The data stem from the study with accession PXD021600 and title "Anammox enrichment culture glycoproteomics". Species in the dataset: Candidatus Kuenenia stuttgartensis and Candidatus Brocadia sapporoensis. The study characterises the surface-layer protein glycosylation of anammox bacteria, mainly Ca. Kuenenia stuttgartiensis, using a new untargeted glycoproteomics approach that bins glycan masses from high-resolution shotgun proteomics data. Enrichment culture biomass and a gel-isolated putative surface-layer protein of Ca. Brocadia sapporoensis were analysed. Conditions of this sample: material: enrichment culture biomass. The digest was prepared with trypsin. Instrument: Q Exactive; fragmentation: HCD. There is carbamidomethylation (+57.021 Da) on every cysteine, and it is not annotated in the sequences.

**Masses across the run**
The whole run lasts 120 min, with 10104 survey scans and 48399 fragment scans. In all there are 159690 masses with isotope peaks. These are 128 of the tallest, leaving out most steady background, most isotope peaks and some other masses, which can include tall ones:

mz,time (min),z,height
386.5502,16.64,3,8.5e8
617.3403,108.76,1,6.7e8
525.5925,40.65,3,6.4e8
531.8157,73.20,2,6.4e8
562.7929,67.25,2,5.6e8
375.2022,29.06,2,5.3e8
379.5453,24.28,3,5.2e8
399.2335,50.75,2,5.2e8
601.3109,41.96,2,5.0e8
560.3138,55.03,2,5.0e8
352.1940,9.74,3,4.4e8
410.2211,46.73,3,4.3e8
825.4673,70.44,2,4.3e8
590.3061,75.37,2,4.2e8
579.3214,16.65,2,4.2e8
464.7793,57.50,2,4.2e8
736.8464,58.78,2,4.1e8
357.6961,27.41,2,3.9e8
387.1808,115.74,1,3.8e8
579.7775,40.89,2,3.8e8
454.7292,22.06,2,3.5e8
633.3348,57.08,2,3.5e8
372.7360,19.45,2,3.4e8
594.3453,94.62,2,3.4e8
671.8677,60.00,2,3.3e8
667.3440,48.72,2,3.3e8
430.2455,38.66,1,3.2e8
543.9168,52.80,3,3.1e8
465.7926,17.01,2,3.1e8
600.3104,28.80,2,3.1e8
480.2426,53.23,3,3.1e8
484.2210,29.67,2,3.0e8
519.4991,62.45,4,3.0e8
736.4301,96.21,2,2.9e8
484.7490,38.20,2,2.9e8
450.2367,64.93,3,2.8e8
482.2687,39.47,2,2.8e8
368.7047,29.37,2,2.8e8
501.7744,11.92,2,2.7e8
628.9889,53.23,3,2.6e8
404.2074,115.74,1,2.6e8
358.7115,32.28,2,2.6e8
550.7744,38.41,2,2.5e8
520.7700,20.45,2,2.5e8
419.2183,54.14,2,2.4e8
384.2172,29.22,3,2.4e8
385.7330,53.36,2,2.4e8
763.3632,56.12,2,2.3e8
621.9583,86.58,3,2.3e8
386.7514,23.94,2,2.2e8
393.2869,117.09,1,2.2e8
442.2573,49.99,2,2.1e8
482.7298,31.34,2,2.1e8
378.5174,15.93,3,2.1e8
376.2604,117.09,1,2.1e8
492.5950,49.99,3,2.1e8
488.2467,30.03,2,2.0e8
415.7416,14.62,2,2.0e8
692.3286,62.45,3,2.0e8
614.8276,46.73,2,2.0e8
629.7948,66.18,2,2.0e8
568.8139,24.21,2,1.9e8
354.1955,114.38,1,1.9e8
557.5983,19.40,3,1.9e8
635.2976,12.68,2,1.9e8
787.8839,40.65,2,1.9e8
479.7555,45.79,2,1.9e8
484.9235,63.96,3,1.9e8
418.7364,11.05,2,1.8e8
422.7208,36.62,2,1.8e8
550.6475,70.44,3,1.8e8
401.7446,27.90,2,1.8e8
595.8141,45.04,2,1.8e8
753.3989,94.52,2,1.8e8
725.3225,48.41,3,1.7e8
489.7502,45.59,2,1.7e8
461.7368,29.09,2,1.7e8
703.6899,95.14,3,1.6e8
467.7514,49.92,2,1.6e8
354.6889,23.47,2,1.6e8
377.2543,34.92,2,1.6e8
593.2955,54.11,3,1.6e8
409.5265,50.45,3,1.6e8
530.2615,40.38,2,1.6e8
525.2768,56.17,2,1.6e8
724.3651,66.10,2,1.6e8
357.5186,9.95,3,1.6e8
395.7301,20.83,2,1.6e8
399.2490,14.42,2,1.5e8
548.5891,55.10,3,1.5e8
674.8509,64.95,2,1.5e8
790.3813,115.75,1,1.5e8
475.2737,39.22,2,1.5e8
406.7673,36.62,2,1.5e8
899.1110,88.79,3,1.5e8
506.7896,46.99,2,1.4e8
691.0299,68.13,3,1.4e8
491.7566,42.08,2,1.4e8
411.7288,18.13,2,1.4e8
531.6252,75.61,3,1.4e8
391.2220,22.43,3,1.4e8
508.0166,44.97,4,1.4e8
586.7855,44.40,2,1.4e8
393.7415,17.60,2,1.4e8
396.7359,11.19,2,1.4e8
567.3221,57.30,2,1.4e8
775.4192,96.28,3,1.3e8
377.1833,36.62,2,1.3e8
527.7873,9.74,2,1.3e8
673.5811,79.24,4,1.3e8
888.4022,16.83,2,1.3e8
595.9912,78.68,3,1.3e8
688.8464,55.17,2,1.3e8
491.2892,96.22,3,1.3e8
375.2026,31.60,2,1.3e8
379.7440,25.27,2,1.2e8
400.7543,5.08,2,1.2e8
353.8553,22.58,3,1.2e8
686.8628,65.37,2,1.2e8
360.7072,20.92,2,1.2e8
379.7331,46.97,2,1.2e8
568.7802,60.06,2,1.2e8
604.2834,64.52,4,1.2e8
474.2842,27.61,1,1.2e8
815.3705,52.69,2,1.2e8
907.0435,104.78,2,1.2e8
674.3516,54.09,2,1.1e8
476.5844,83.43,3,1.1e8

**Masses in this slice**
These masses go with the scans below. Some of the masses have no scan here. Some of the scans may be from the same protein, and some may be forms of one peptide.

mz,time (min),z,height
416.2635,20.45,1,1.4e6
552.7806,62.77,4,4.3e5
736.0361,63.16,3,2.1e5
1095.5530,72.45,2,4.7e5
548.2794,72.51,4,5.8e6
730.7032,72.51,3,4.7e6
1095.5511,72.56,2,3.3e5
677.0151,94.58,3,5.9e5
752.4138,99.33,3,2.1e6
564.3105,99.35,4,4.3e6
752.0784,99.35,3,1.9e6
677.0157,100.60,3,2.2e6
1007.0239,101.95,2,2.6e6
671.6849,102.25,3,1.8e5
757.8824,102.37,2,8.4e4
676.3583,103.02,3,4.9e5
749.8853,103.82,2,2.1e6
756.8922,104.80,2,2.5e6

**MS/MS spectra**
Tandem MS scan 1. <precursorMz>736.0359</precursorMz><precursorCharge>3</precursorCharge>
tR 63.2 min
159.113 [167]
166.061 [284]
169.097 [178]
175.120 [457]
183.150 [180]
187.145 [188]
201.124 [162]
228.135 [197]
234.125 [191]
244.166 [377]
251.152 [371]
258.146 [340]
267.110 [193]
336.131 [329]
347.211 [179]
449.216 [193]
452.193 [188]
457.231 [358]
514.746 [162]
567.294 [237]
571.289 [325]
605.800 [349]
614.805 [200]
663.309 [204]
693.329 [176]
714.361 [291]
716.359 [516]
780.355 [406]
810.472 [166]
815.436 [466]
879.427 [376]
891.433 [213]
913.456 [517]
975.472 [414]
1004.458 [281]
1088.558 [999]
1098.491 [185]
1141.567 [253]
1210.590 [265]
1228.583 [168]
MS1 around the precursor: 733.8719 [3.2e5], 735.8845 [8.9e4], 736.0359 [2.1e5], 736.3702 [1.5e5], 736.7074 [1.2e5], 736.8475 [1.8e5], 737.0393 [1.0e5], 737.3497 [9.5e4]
Match: IHLRDYDIDSVVSM(+15.99)TNSPK (confidence 90%)
Fragment assignments:
244.166: y2+
251.152: b2+
457.231: b7++
571.289: b9++
605.800: b10-H2O++
614.805: b10++
693.329: y6+
716.359: y7-CH4SO+
780.355: y7+
879.427: y8+
913.456: b7+
1141.567: b9+
1210.590: b10-H2O+
1228.583: b10+

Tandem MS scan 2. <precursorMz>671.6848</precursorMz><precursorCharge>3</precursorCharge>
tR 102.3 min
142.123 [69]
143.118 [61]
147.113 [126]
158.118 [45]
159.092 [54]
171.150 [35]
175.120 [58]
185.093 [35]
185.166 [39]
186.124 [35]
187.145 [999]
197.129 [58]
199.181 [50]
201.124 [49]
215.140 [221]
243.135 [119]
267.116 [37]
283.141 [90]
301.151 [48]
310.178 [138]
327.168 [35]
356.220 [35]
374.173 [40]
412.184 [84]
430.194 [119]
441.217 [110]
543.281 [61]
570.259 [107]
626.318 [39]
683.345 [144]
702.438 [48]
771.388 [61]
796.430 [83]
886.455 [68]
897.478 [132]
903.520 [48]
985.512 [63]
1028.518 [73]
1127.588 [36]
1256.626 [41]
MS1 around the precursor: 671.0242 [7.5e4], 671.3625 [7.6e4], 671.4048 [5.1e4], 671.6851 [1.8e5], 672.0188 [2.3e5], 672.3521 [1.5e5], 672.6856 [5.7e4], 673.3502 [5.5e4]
Match: TIDGKEIEVMTLLEMYK (confidence 99%)
Fragment assignments:
147.113: y1+
186.124: int(GK)
187.145: a2+
197.129: b2-H2O+
215.140: b2+
243.135: int(EI)
301.151: int(DGK)
310.178: y2+
356.220: int(LLE)
374.173: int(LEM)
430.194: int(DGKE)
441.217: y3+
570.259: y4+
626.318: b6-H2O+
683.345: y5+
796.430: y6+
886.455: b8+
897.478: y7+
1028.518: y8+
1127.588: y9+
1256.626: y10+

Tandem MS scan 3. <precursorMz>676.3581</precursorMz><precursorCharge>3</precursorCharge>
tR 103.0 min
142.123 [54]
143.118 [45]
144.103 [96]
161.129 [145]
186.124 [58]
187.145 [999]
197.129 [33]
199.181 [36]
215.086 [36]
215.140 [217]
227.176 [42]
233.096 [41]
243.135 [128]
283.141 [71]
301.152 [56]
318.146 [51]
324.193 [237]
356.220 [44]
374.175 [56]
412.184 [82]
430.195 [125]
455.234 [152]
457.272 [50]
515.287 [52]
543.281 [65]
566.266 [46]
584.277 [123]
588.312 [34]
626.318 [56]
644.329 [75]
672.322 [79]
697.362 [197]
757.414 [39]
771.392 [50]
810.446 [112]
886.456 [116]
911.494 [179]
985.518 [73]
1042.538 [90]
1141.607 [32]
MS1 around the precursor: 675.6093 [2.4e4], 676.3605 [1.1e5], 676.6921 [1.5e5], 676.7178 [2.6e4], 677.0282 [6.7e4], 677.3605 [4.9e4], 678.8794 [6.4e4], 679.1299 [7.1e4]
Match: no peptide assigned

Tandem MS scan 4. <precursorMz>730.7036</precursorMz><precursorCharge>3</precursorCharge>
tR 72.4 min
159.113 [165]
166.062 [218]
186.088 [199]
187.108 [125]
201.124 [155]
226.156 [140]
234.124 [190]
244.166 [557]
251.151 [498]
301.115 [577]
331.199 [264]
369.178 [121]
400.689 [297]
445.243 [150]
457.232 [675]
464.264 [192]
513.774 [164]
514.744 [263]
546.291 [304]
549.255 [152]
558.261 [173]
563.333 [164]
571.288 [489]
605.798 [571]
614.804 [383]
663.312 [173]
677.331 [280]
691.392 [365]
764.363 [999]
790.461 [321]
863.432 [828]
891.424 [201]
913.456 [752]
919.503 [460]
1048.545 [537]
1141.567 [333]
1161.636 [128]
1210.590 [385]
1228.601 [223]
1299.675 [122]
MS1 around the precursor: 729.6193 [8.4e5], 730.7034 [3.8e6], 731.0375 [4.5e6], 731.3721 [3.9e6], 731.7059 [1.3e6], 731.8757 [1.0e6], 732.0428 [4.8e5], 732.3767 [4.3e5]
Against scan 1, the neutral mass is about 16.00 Da lighter. Recurring here: that scan's b2+, b7+, b7++, b9+, b9++, b10+, b10++ and y2+. Shifted by that mass: that scan's y6+ to 677.331, y7+ to 764.363, y8+ to 863.432.
Match: IHLRDYDIDSVVSMTNSPK (confidence 99%)
Fragment assignments:
159.113: int(SV-CO)
187.108: int(SV)
226.156: y2-H2O+
244.166: y2+
251.151: b2+
331.199: y3+
445.243: y4+
457.232: b7++
513.774: b8++
546.291: y5+
571.288: b9++
605.798: b10-H2O++
614.804: b10++
677.331: y6+
764.363: y7+
863.432: y8+
913.456: b7+
1141.567: b9+
1210.590: b10-H2O+
1228.601: b10+

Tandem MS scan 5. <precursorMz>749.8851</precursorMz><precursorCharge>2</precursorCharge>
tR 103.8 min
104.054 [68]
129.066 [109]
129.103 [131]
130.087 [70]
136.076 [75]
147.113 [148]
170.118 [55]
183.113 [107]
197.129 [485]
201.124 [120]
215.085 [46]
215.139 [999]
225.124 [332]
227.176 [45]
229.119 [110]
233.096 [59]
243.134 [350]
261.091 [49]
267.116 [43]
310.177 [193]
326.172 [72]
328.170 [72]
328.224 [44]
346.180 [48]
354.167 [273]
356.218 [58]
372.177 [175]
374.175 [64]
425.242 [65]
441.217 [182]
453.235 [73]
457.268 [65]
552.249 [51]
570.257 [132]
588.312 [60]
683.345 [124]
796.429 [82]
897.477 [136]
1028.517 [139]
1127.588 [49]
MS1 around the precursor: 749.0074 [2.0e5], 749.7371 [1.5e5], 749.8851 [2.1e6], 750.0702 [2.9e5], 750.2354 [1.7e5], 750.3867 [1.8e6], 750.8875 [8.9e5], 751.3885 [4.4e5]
Against scan 2, the neutral mass is about 514.28 Da lighter. Recurring here: that scan's y2+, y3+, y4+, y5+, y6+, y7+, y8+ and y9+. Shifted by that mass: scan 2's b8+ to 372.177 (b3+ here).
Match: EIEVMTLLEMYK (confidence 99%)
Fragment assignments:
104.054: imm. M
129.103: y1-H2O+
130.087: y1-NH3+
136.076: imm. Y
147.113: y1+
201.124: int(EV-CO)
215.085: int(MT-H2O)
215.139: a2+
225.124: b2-H2O+
227.176: int(LL)
229.119: int(EV)
233.096: int(MT)
243.134: b2+
261.091: int(EM)
310.177: y2+
328.170: int(MTL-H2O)
328.224: int(TLL)
346.180: int(MTL)
354.167: b3-H2O+
356.218: int(LLE)
372.177: b3+
374.175: int(LEM)
441.217: y3+
453.235: b4-H2O+
457.268: int(TLLE)
552.249: y4-H2O+
570.257: y4+
683.345: y5+
796.429: y6+
897.477: y7+
1028.517: y8+
1127.588: y9+

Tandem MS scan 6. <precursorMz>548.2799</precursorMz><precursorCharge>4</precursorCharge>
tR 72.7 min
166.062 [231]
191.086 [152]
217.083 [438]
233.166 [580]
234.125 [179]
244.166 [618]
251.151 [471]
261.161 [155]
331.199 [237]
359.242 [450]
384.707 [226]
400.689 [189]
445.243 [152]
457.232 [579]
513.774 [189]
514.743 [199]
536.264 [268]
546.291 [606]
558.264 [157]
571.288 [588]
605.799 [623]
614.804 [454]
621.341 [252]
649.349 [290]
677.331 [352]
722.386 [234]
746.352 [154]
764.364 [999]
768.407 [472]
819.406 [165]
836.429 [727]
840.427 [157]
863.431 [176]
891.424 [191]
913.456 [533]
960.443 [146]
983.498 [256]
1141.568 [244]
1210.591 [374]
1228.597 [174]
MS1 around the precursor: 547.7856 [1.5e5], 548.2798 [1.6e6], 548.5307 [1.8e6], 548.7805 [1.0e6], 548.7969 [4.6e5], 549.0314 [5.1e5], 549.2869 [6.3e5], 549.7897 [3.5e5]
The same neutral mass as scan 4, in a different charge state and at about the same time. Shared peaks include that scan's b10++, y2+, y3+, y4+, y5+, y6+, y7+ and y8+.
Match: IHLRDYDIDSVVSMTNSPK (confidence 99%)
Fragment assignments:
244.166: y2+
251.151: b2+
331.199: y3+
445.243: y4+
457.232: b7++
513.774: b8++
546.291: y5+
571.288: b9++
605.799: b10-H2O++
614.804: b10++
677.331: y6+
746.352: y7-H2O+
764.364: y7+
863.431: y8+
913.456: b7+
1141.568: b9+
1210.591: b10-H2O+
1228.597: b10+

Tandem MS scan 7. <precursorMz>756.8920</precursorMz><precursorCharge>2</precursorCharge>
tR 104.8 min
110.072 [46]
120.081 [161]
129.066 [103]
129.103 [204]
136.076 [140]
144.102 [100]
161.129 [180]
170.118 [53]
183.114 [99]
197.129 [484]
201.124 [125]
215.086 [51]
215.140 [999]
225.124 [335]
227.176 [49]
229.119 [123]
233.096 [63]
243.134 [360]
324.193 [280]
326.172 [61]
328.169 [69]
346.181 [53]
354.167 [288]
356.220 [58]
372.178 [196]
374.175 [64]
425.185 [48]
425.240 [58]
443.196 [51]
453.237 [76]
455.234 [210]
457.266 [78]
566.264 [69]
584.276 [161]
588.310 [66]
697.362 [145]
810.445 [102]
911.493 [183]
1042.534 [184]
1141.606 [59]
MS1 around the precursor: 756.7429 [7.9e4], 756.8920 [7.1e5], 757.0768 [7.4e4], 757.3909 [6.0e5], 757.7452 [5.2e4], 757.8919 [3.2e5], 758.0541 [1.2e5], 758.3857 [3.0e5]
Match: unidentified

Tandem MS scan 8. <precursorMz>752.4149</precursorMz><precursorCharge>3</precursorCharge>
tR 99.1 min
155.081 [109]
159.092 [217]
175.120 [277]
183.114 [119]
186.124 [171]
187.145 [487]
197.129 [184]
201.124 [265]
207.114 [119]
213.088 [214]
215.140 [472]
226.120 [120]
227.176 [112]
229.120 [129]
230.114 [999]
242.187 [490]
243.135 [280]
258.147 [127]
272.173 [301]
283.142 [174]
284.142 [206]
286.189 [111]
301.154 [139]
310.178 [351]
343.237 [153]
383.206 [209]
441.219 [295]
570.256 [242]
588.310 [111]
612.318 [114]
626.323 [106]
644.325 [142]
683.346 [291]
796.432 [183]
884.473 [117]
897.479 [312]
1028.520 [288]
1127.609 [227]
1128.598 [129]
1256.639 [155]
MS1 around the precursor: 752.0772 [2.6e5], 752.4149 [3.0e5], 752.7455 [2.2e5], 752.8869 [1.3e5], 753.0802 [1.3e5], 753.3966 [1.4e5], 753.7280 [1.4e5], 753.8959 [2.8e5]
Match: LKTIDGKEIEVMTLLEMYK at M+1 (confidence 99%)
Fragment assignments:
242.187: b2+
301.154: int(DGK)
310.178: y2+
343.237: b3+
441.219: y3+
570.256: y4+
683.346: y5+
796.432: y6+
897.479: y7+
1028.520: y8+
1127.609: p++
1256.639: y10+

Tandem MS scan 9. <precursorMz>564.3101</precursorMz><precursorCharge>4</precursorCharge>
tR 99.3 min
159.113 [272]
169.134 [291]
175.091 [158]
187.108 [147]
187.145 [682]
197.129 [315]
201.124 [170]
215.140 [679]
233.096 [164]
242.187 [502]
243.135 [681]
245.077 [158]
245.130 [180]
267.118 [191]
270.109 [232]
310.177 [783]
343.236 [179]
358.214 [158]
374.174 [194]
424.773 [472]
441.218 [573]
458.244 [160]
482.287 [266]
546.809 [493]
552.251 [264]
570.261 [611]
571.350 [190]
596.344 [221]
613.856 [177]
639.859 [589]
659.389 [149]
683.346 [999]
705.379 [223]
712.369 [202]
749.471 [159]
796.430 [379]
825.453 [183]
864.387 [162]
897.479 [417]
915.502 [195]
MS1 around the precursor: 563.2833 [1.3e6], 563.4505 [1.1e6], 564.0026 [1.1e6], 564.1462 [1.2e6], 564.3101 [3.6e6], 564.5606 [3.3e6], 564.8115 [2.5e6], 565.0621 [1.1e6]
Against scan 2, this peptide measures about 241.18 Da heavier. The peaks in common include that scan's y2+, y3+, y4+, y5+, y6+ and y7+.
Match: LKTIDGKEIEVMTLLEMYK (confidence 99%)
Fragment assignments:
242.187: b2+
310.177: y2+
343.236: b3+
374.174: int(LEM)
441.218: y3+
552.251: y4-H2O+
570.261: y4+
571.350: b5+
613.856: b11++
683.346: y5+
796.430: y6+
897.479: y7+

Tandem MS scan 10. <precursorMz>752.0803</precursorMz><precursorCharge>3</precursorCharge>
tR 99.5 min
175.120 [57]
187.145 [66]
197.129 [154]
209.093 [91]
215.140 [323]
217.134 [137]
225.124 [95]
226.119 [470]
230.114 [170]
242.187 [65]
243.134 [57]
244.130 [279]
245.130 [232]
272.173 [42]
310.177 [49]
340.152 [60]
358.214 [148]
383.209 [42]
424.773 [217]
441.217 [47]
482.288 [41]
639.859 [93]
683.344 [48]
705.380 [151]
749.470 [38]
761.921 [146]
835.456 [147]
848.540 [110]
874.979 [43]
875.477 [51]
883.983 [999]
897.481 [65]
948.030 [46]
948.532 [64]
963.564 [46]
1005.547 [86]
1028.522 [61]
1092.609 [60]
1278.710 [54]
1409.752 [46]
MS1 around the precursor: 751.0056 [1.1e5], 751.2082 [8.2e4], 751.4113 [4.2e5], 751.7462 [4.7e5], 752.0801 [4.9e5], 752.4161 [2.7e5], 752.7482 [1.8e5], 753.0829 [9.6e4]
Same neutral mass as scan 9, at another charge and at about the same time. Shared peaks include scan 9's b2+, y2+, y3+, y5+ and y7+.
Match: LKTIDGKEIEVMTLLEMYK (confidence 90%)
Fragment assignments:
242.187: b2+
310.177: y2+
441.217: y3+
683.344: y5+
897.481: y7+
1028.522: y8+

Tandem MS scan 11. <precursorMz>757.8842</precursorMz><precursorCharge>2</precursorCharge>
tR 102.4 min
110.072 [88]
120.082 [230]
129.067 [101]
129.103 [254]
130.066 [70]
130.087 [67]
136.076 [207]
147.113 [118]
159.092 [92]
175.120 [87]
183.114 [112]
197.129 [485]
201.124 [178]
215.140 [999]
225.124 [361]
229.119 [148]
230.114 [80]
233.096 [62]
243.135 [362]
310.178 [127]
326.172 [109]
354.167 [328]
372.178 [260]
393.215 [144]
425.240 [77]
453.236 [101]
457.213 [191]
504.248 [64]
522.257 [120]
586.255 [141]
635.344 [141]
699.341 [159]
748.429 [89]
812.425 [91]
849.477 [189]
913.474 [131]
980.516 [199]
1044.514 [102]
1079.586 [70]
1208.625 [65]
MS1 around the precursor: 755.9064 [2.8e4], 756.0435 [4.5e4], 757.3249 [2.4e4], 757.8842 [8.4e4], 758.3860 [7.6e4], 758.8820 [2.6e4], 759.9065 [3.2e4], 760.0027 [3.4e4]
Relative to scan 5, the neutral mass is about 16.00 Da heavier. The peaks in common include scan 5's b2+, b3+, y1+ and y2+. Shifted by that mass: that scan's y3+ to 457.213, y4+ to 586.255, y5+ to 699.341, y6+ to 812.425, y7+ to 913.474.
Match: EIEVMTLLEM(+15.99)YK (confidence 99%)
Fragment assignments:
129.103: y1-H2O+
130.087: y1-NH3+
136.076: imm. Y
147.113: y1+
201.124: int(EV-CO)
215.140: a2+
225.124: b2-H2O+
229.119: int(EV)
233.096: int(MT)
243.135: b2+
310.178: y2+
354.167: b3-H2O+
372.178: b3+
393.215: y3-CH4SO+
453.236: b4-H2O+
457.213: y3+
522.257: y4-CH4SO+
586.255: y4+
635.344: y5-CH4SO+
699.341: y5+
748.429: y6-CH4SO+
812.425: y6+
849.477: y7-CH4SO+
913.474: y7+
980.516: y8-CH4SO+
1044.514: y8+
1079.586: y9-CH4SO+
1208.625: y10-CH4SO+

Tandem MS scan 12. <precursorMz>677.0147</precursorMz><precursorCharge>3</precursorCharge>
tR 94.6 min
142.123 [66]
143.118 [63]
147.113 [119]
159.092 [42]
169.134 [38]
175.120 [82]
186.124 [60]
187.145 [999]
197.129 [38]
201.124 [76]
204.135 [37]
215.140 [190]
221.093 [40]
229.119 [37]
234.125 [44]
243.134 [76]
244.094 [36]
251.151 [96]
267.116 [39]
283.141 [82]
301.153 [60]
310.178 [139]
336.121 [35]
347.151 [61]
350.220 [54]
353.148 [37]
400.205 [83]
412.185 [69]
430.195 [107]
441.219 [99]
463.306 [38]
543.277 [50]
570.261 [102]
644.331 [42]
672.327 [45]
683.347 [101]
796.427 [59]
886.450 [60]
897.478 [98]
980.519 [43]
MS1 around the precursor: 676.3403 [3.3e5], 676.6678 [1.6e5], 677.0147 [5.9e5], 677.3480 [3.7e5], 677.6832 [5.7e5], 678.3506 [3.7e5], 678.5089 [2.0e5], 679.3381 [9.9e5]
Against scan 2, this peptide measures about 15.99 Da heavier. Recurring here: scan 2's b8+, y1+, y2+, y3+, y4+, y5+, y6+ and y7+.
Match: TIDGKEIEVM(+15.99)TLLEMYK (confidence 99%)
Fragment assignments:
147.113: y1+
186.124: int(GK)
187.145: a2+
197.129: b2-H2O+
201.124: int(ID-CO)
215.140: b2+
229.119: int(ID)
243.134: int(EI)
301.153: int(DGK)
310.178: y2+
430.195: int(DGKE)
441.219: y3+
570.261: y4+
644.331: b6+
683.347: y5+
796.427: y6+
886.450: b8+
897.478: y7+
980.519: y8-CH4SO+

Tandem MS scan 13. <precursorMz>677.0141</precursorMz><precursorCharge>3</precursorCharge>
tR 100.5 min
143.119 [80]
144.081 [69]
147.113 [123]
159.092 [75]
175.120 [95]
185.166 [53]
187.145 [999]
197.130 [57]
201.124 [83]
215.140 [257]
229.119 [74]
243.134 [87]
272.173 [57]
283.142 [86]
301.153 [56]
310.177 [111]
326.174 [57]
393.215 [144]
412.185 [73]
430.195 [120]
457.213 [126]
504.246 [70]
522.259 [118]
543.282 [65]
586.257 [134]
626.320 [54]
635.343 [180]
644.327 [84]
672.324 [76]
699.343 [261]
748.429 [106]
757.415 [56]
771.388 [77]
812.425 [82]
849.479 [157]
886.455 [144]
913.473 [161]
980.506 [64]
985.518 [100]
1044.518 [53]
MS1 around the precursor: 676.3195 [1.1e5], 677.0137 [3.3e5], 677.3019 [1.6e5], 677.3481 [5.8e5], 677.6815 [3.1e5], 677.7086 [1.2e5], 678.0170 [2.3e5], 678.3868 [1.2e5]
Same precursor as scan 12, but 6 min later. A modification may sit on another residue here, which would move the fragments between the two sites. Recurring here: that scan's b2+, b6+, b8+, y1+ and y2+.
Match: TIDGKEIEVMTLLEM(+15.99)YK (confidence 99%)
Fragment assignments:
147.113: y1+
187.145: a2+
197.130: b2-H2O+
201.124: int(ID-CO)
215.140: b2+
229.119: int(ID)
243.134: int(EI)
301.153: int(DGK)
310.177: y2+
393.215: y3-CH4SO+
430.195: int(DGKE)
457.213: y3+
522.259: y4-CH4SO+
586.257: y4+
626.320: b6-H2O+
635.343: y5-CH4SO+
644.327: b6+
699.343: y5+
748.429: y6-CH4SO+
757.415: b7+
812.425: y6+
849.479: y7-CH4SO+
886.455: b8+
913.473: y7+
985.518: b9+
1044.518: y8+

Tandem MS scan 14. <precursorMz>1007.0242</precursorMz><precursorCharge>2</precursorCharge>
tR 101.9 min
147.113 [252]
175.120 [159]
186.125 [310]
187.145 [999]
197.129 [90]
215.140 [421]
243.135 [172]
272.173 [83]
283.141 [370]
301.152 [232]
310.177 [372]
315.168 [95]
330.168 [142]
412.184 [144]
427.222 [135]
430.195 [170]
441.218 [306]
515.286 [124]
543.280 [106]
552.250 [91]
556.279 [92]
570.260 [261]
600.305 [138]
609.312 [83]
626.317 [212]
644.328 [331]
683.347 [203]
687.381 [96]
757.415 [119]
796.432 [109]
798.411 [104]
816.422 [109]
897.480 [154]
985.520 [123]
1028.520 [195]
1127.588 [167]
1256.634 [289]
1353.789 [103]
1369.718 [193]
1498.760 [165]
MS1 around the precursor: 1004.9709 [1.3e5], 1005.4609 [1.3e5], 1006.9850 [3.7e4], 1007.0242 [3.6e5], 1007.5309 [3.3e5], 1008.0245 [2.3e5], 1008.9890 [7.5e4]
Same neutral mass as scan 2, in a different charge state and at about the same time. Shared peaks include scan 2's y3+, y4+, y5+, y6+, y7+, y8+, y9+ and y10+.
Match: TIDGKEIEVMTLLEMYK (confidence 99%)
Fragment assignments:
147.113: y1+
186.125: int(GK)
187.145: a2+
197.129: b2-H2O+
215.140: b2+
243.135: int(EI)
301.152: int(DGK)
310.177: y2+
315.168: int(GKE)
330.168: b3+
430.195: int(DGKE)
441.218: y3+
515.286: b5+
552.250: y4-H2O+
570.260: y4+
600.305: b11-H2O++
609.312: b11++
626.317: b6-H2O+
644.328: b6+
683.347: y5+
757.415: b7+
796.432: y6+
897.480: y7+
985.520: b9+
1028.520: y8+
1127.588: y9+
1256.634: y10+
1369.718: y11+
1498.760: y12+

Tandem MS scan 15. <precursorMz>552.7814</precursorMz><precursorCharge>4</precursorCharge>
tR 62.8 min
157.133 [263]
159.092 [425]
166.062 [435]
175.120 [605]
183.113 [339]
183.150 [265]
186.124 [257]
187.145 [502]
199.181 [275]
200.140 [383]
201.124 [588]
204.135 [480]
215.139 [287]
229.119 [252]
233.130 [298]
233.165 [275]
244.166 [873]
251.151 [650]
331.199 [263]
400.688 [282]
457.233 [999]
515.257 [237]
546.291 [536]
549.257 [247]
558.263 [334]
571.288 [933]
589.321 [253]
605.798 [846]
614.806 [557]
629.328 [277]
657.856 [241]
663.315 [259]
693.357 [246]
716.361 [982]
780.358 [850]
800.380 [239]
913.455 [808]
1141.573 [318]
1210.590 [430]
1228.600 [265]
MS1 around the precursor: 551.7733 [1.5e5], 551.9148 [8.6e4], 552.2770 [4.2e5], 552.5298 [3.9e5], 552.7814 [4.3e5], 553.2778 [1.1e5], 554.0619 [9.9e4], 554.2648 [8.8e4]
Match: IHLRDYDIDSVVSM(+15.99)TNSPK at M+2 (confidence 90%)
Fragment assignments:
201.124: int(DI-CO)
229.119: int(DI)
244.166: y2+
251.151: b2+
331.199: y3+
457.233: b7++
546.291: y5+
571.288: b9++
605.798: b10-H2O++
614.806: b10++
629.328: y6-CH4SO+
716.361: y7-CH4SO+
780.358: y7+
913.455: b7+
1141.573: b9+
1210.590: b10-H2O+
1228.600: b10+

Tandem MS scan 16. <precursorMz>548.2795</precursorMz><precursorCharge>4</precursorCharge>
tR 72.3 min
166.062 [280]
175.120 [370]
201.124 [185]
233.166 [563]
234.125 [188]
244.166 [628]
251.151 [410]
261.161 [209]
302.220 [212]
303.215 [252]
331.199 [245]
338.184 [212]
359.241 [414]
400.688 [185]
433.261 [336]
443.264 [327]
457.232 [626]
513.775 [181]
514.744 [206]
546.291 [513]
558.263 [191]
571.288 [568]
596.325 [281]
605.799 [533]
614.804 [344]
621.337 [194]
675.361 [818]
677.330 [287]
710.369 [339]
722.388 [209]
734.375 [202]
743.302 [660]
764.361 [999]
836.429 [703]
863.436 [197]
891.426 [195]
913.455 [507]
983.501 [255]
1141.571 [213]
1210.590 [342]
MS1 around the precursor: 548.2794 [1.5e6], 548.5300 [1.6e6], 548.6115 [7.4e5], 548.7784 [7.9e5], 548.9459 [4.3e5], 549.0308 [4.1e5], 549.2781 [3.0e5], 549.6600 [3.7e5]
Same neutral mass as scan 4, at another charge and at about the same time. Recurring here: that scan's b9++, b10++, y2+, y3+, y5+, y6+, y7+ and y8+.
Match: IHLRDYDIDSVVSMTNSPK (confidence 99%)
Fragment assignments:
244.166: y2+
251.151: b2+
331.199: y3+
457.232: b7++
513.775: b8++
546.291: y5+
571.288: b9++
605.799: b10-H2O++
614.804: b10++
677.330: y6+
764.361: y7+
863.436: y8+
913.455: b7+
1141.571: b9+
1210.590: b10-H2O+

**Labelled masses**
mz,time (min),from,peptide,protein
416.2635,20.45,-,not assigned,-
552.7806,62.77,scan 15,IHLRDYDIDSVVSM(+15.99)TNSPK at M+2,narG
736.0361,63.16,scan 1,IHLRDYDIDSVVSM(+15.99)TNSPK,narG
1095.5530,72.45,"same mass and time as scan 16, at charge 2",IHLRDYDIDSVVSMTNSPK,narG
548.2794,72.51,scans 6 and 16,IHLRDYDIDSVVSMTNSPK,narG
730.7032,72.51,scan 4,IHLRDYDIDSVVSMTNSPK,narG
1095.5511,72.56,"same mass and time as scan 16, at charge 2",IHLRDYDIDSVVSMTNSPK,narG
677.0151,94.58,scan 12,TIDGKEIEVM(+15.99)TLLEMYK,narG
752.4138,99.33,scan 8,LKTIDGKEIEVMTLLEMYK at M+1,narG
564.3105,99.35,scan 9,LKTIDGKEIEVMTLLEMYK,narG
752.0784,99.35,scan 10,LKTIDGKEIEVMTLLEMYK,narG
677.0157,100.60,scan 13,TIDGKEIEVMTLLEM(+15.99)YK,narG
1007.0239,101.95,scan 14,TIDGKEIEVMTLLEMYK,narG
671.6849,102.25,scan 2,TIDGKEIEVMTLLEMYK,narG
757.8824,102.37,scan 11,EIEVMTLLEM(+15.99)YK,narG
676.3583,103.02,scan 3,not assigned,-
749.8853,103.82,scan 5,EIEVMTLLEMYK,narG
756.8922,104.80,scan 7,not assigned,-

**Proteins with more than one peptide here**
- Scans 1, 2, 4, 5, 6, 8, 9, 10, 11, 12, 13, 14, 15 and 16: 4 peptides of Nitrite oxidoreductase subunit A (narG, Q1PZD8, Kuenenia stuttgartiensis). These scans cover residues 468-505 of its 1148 residues.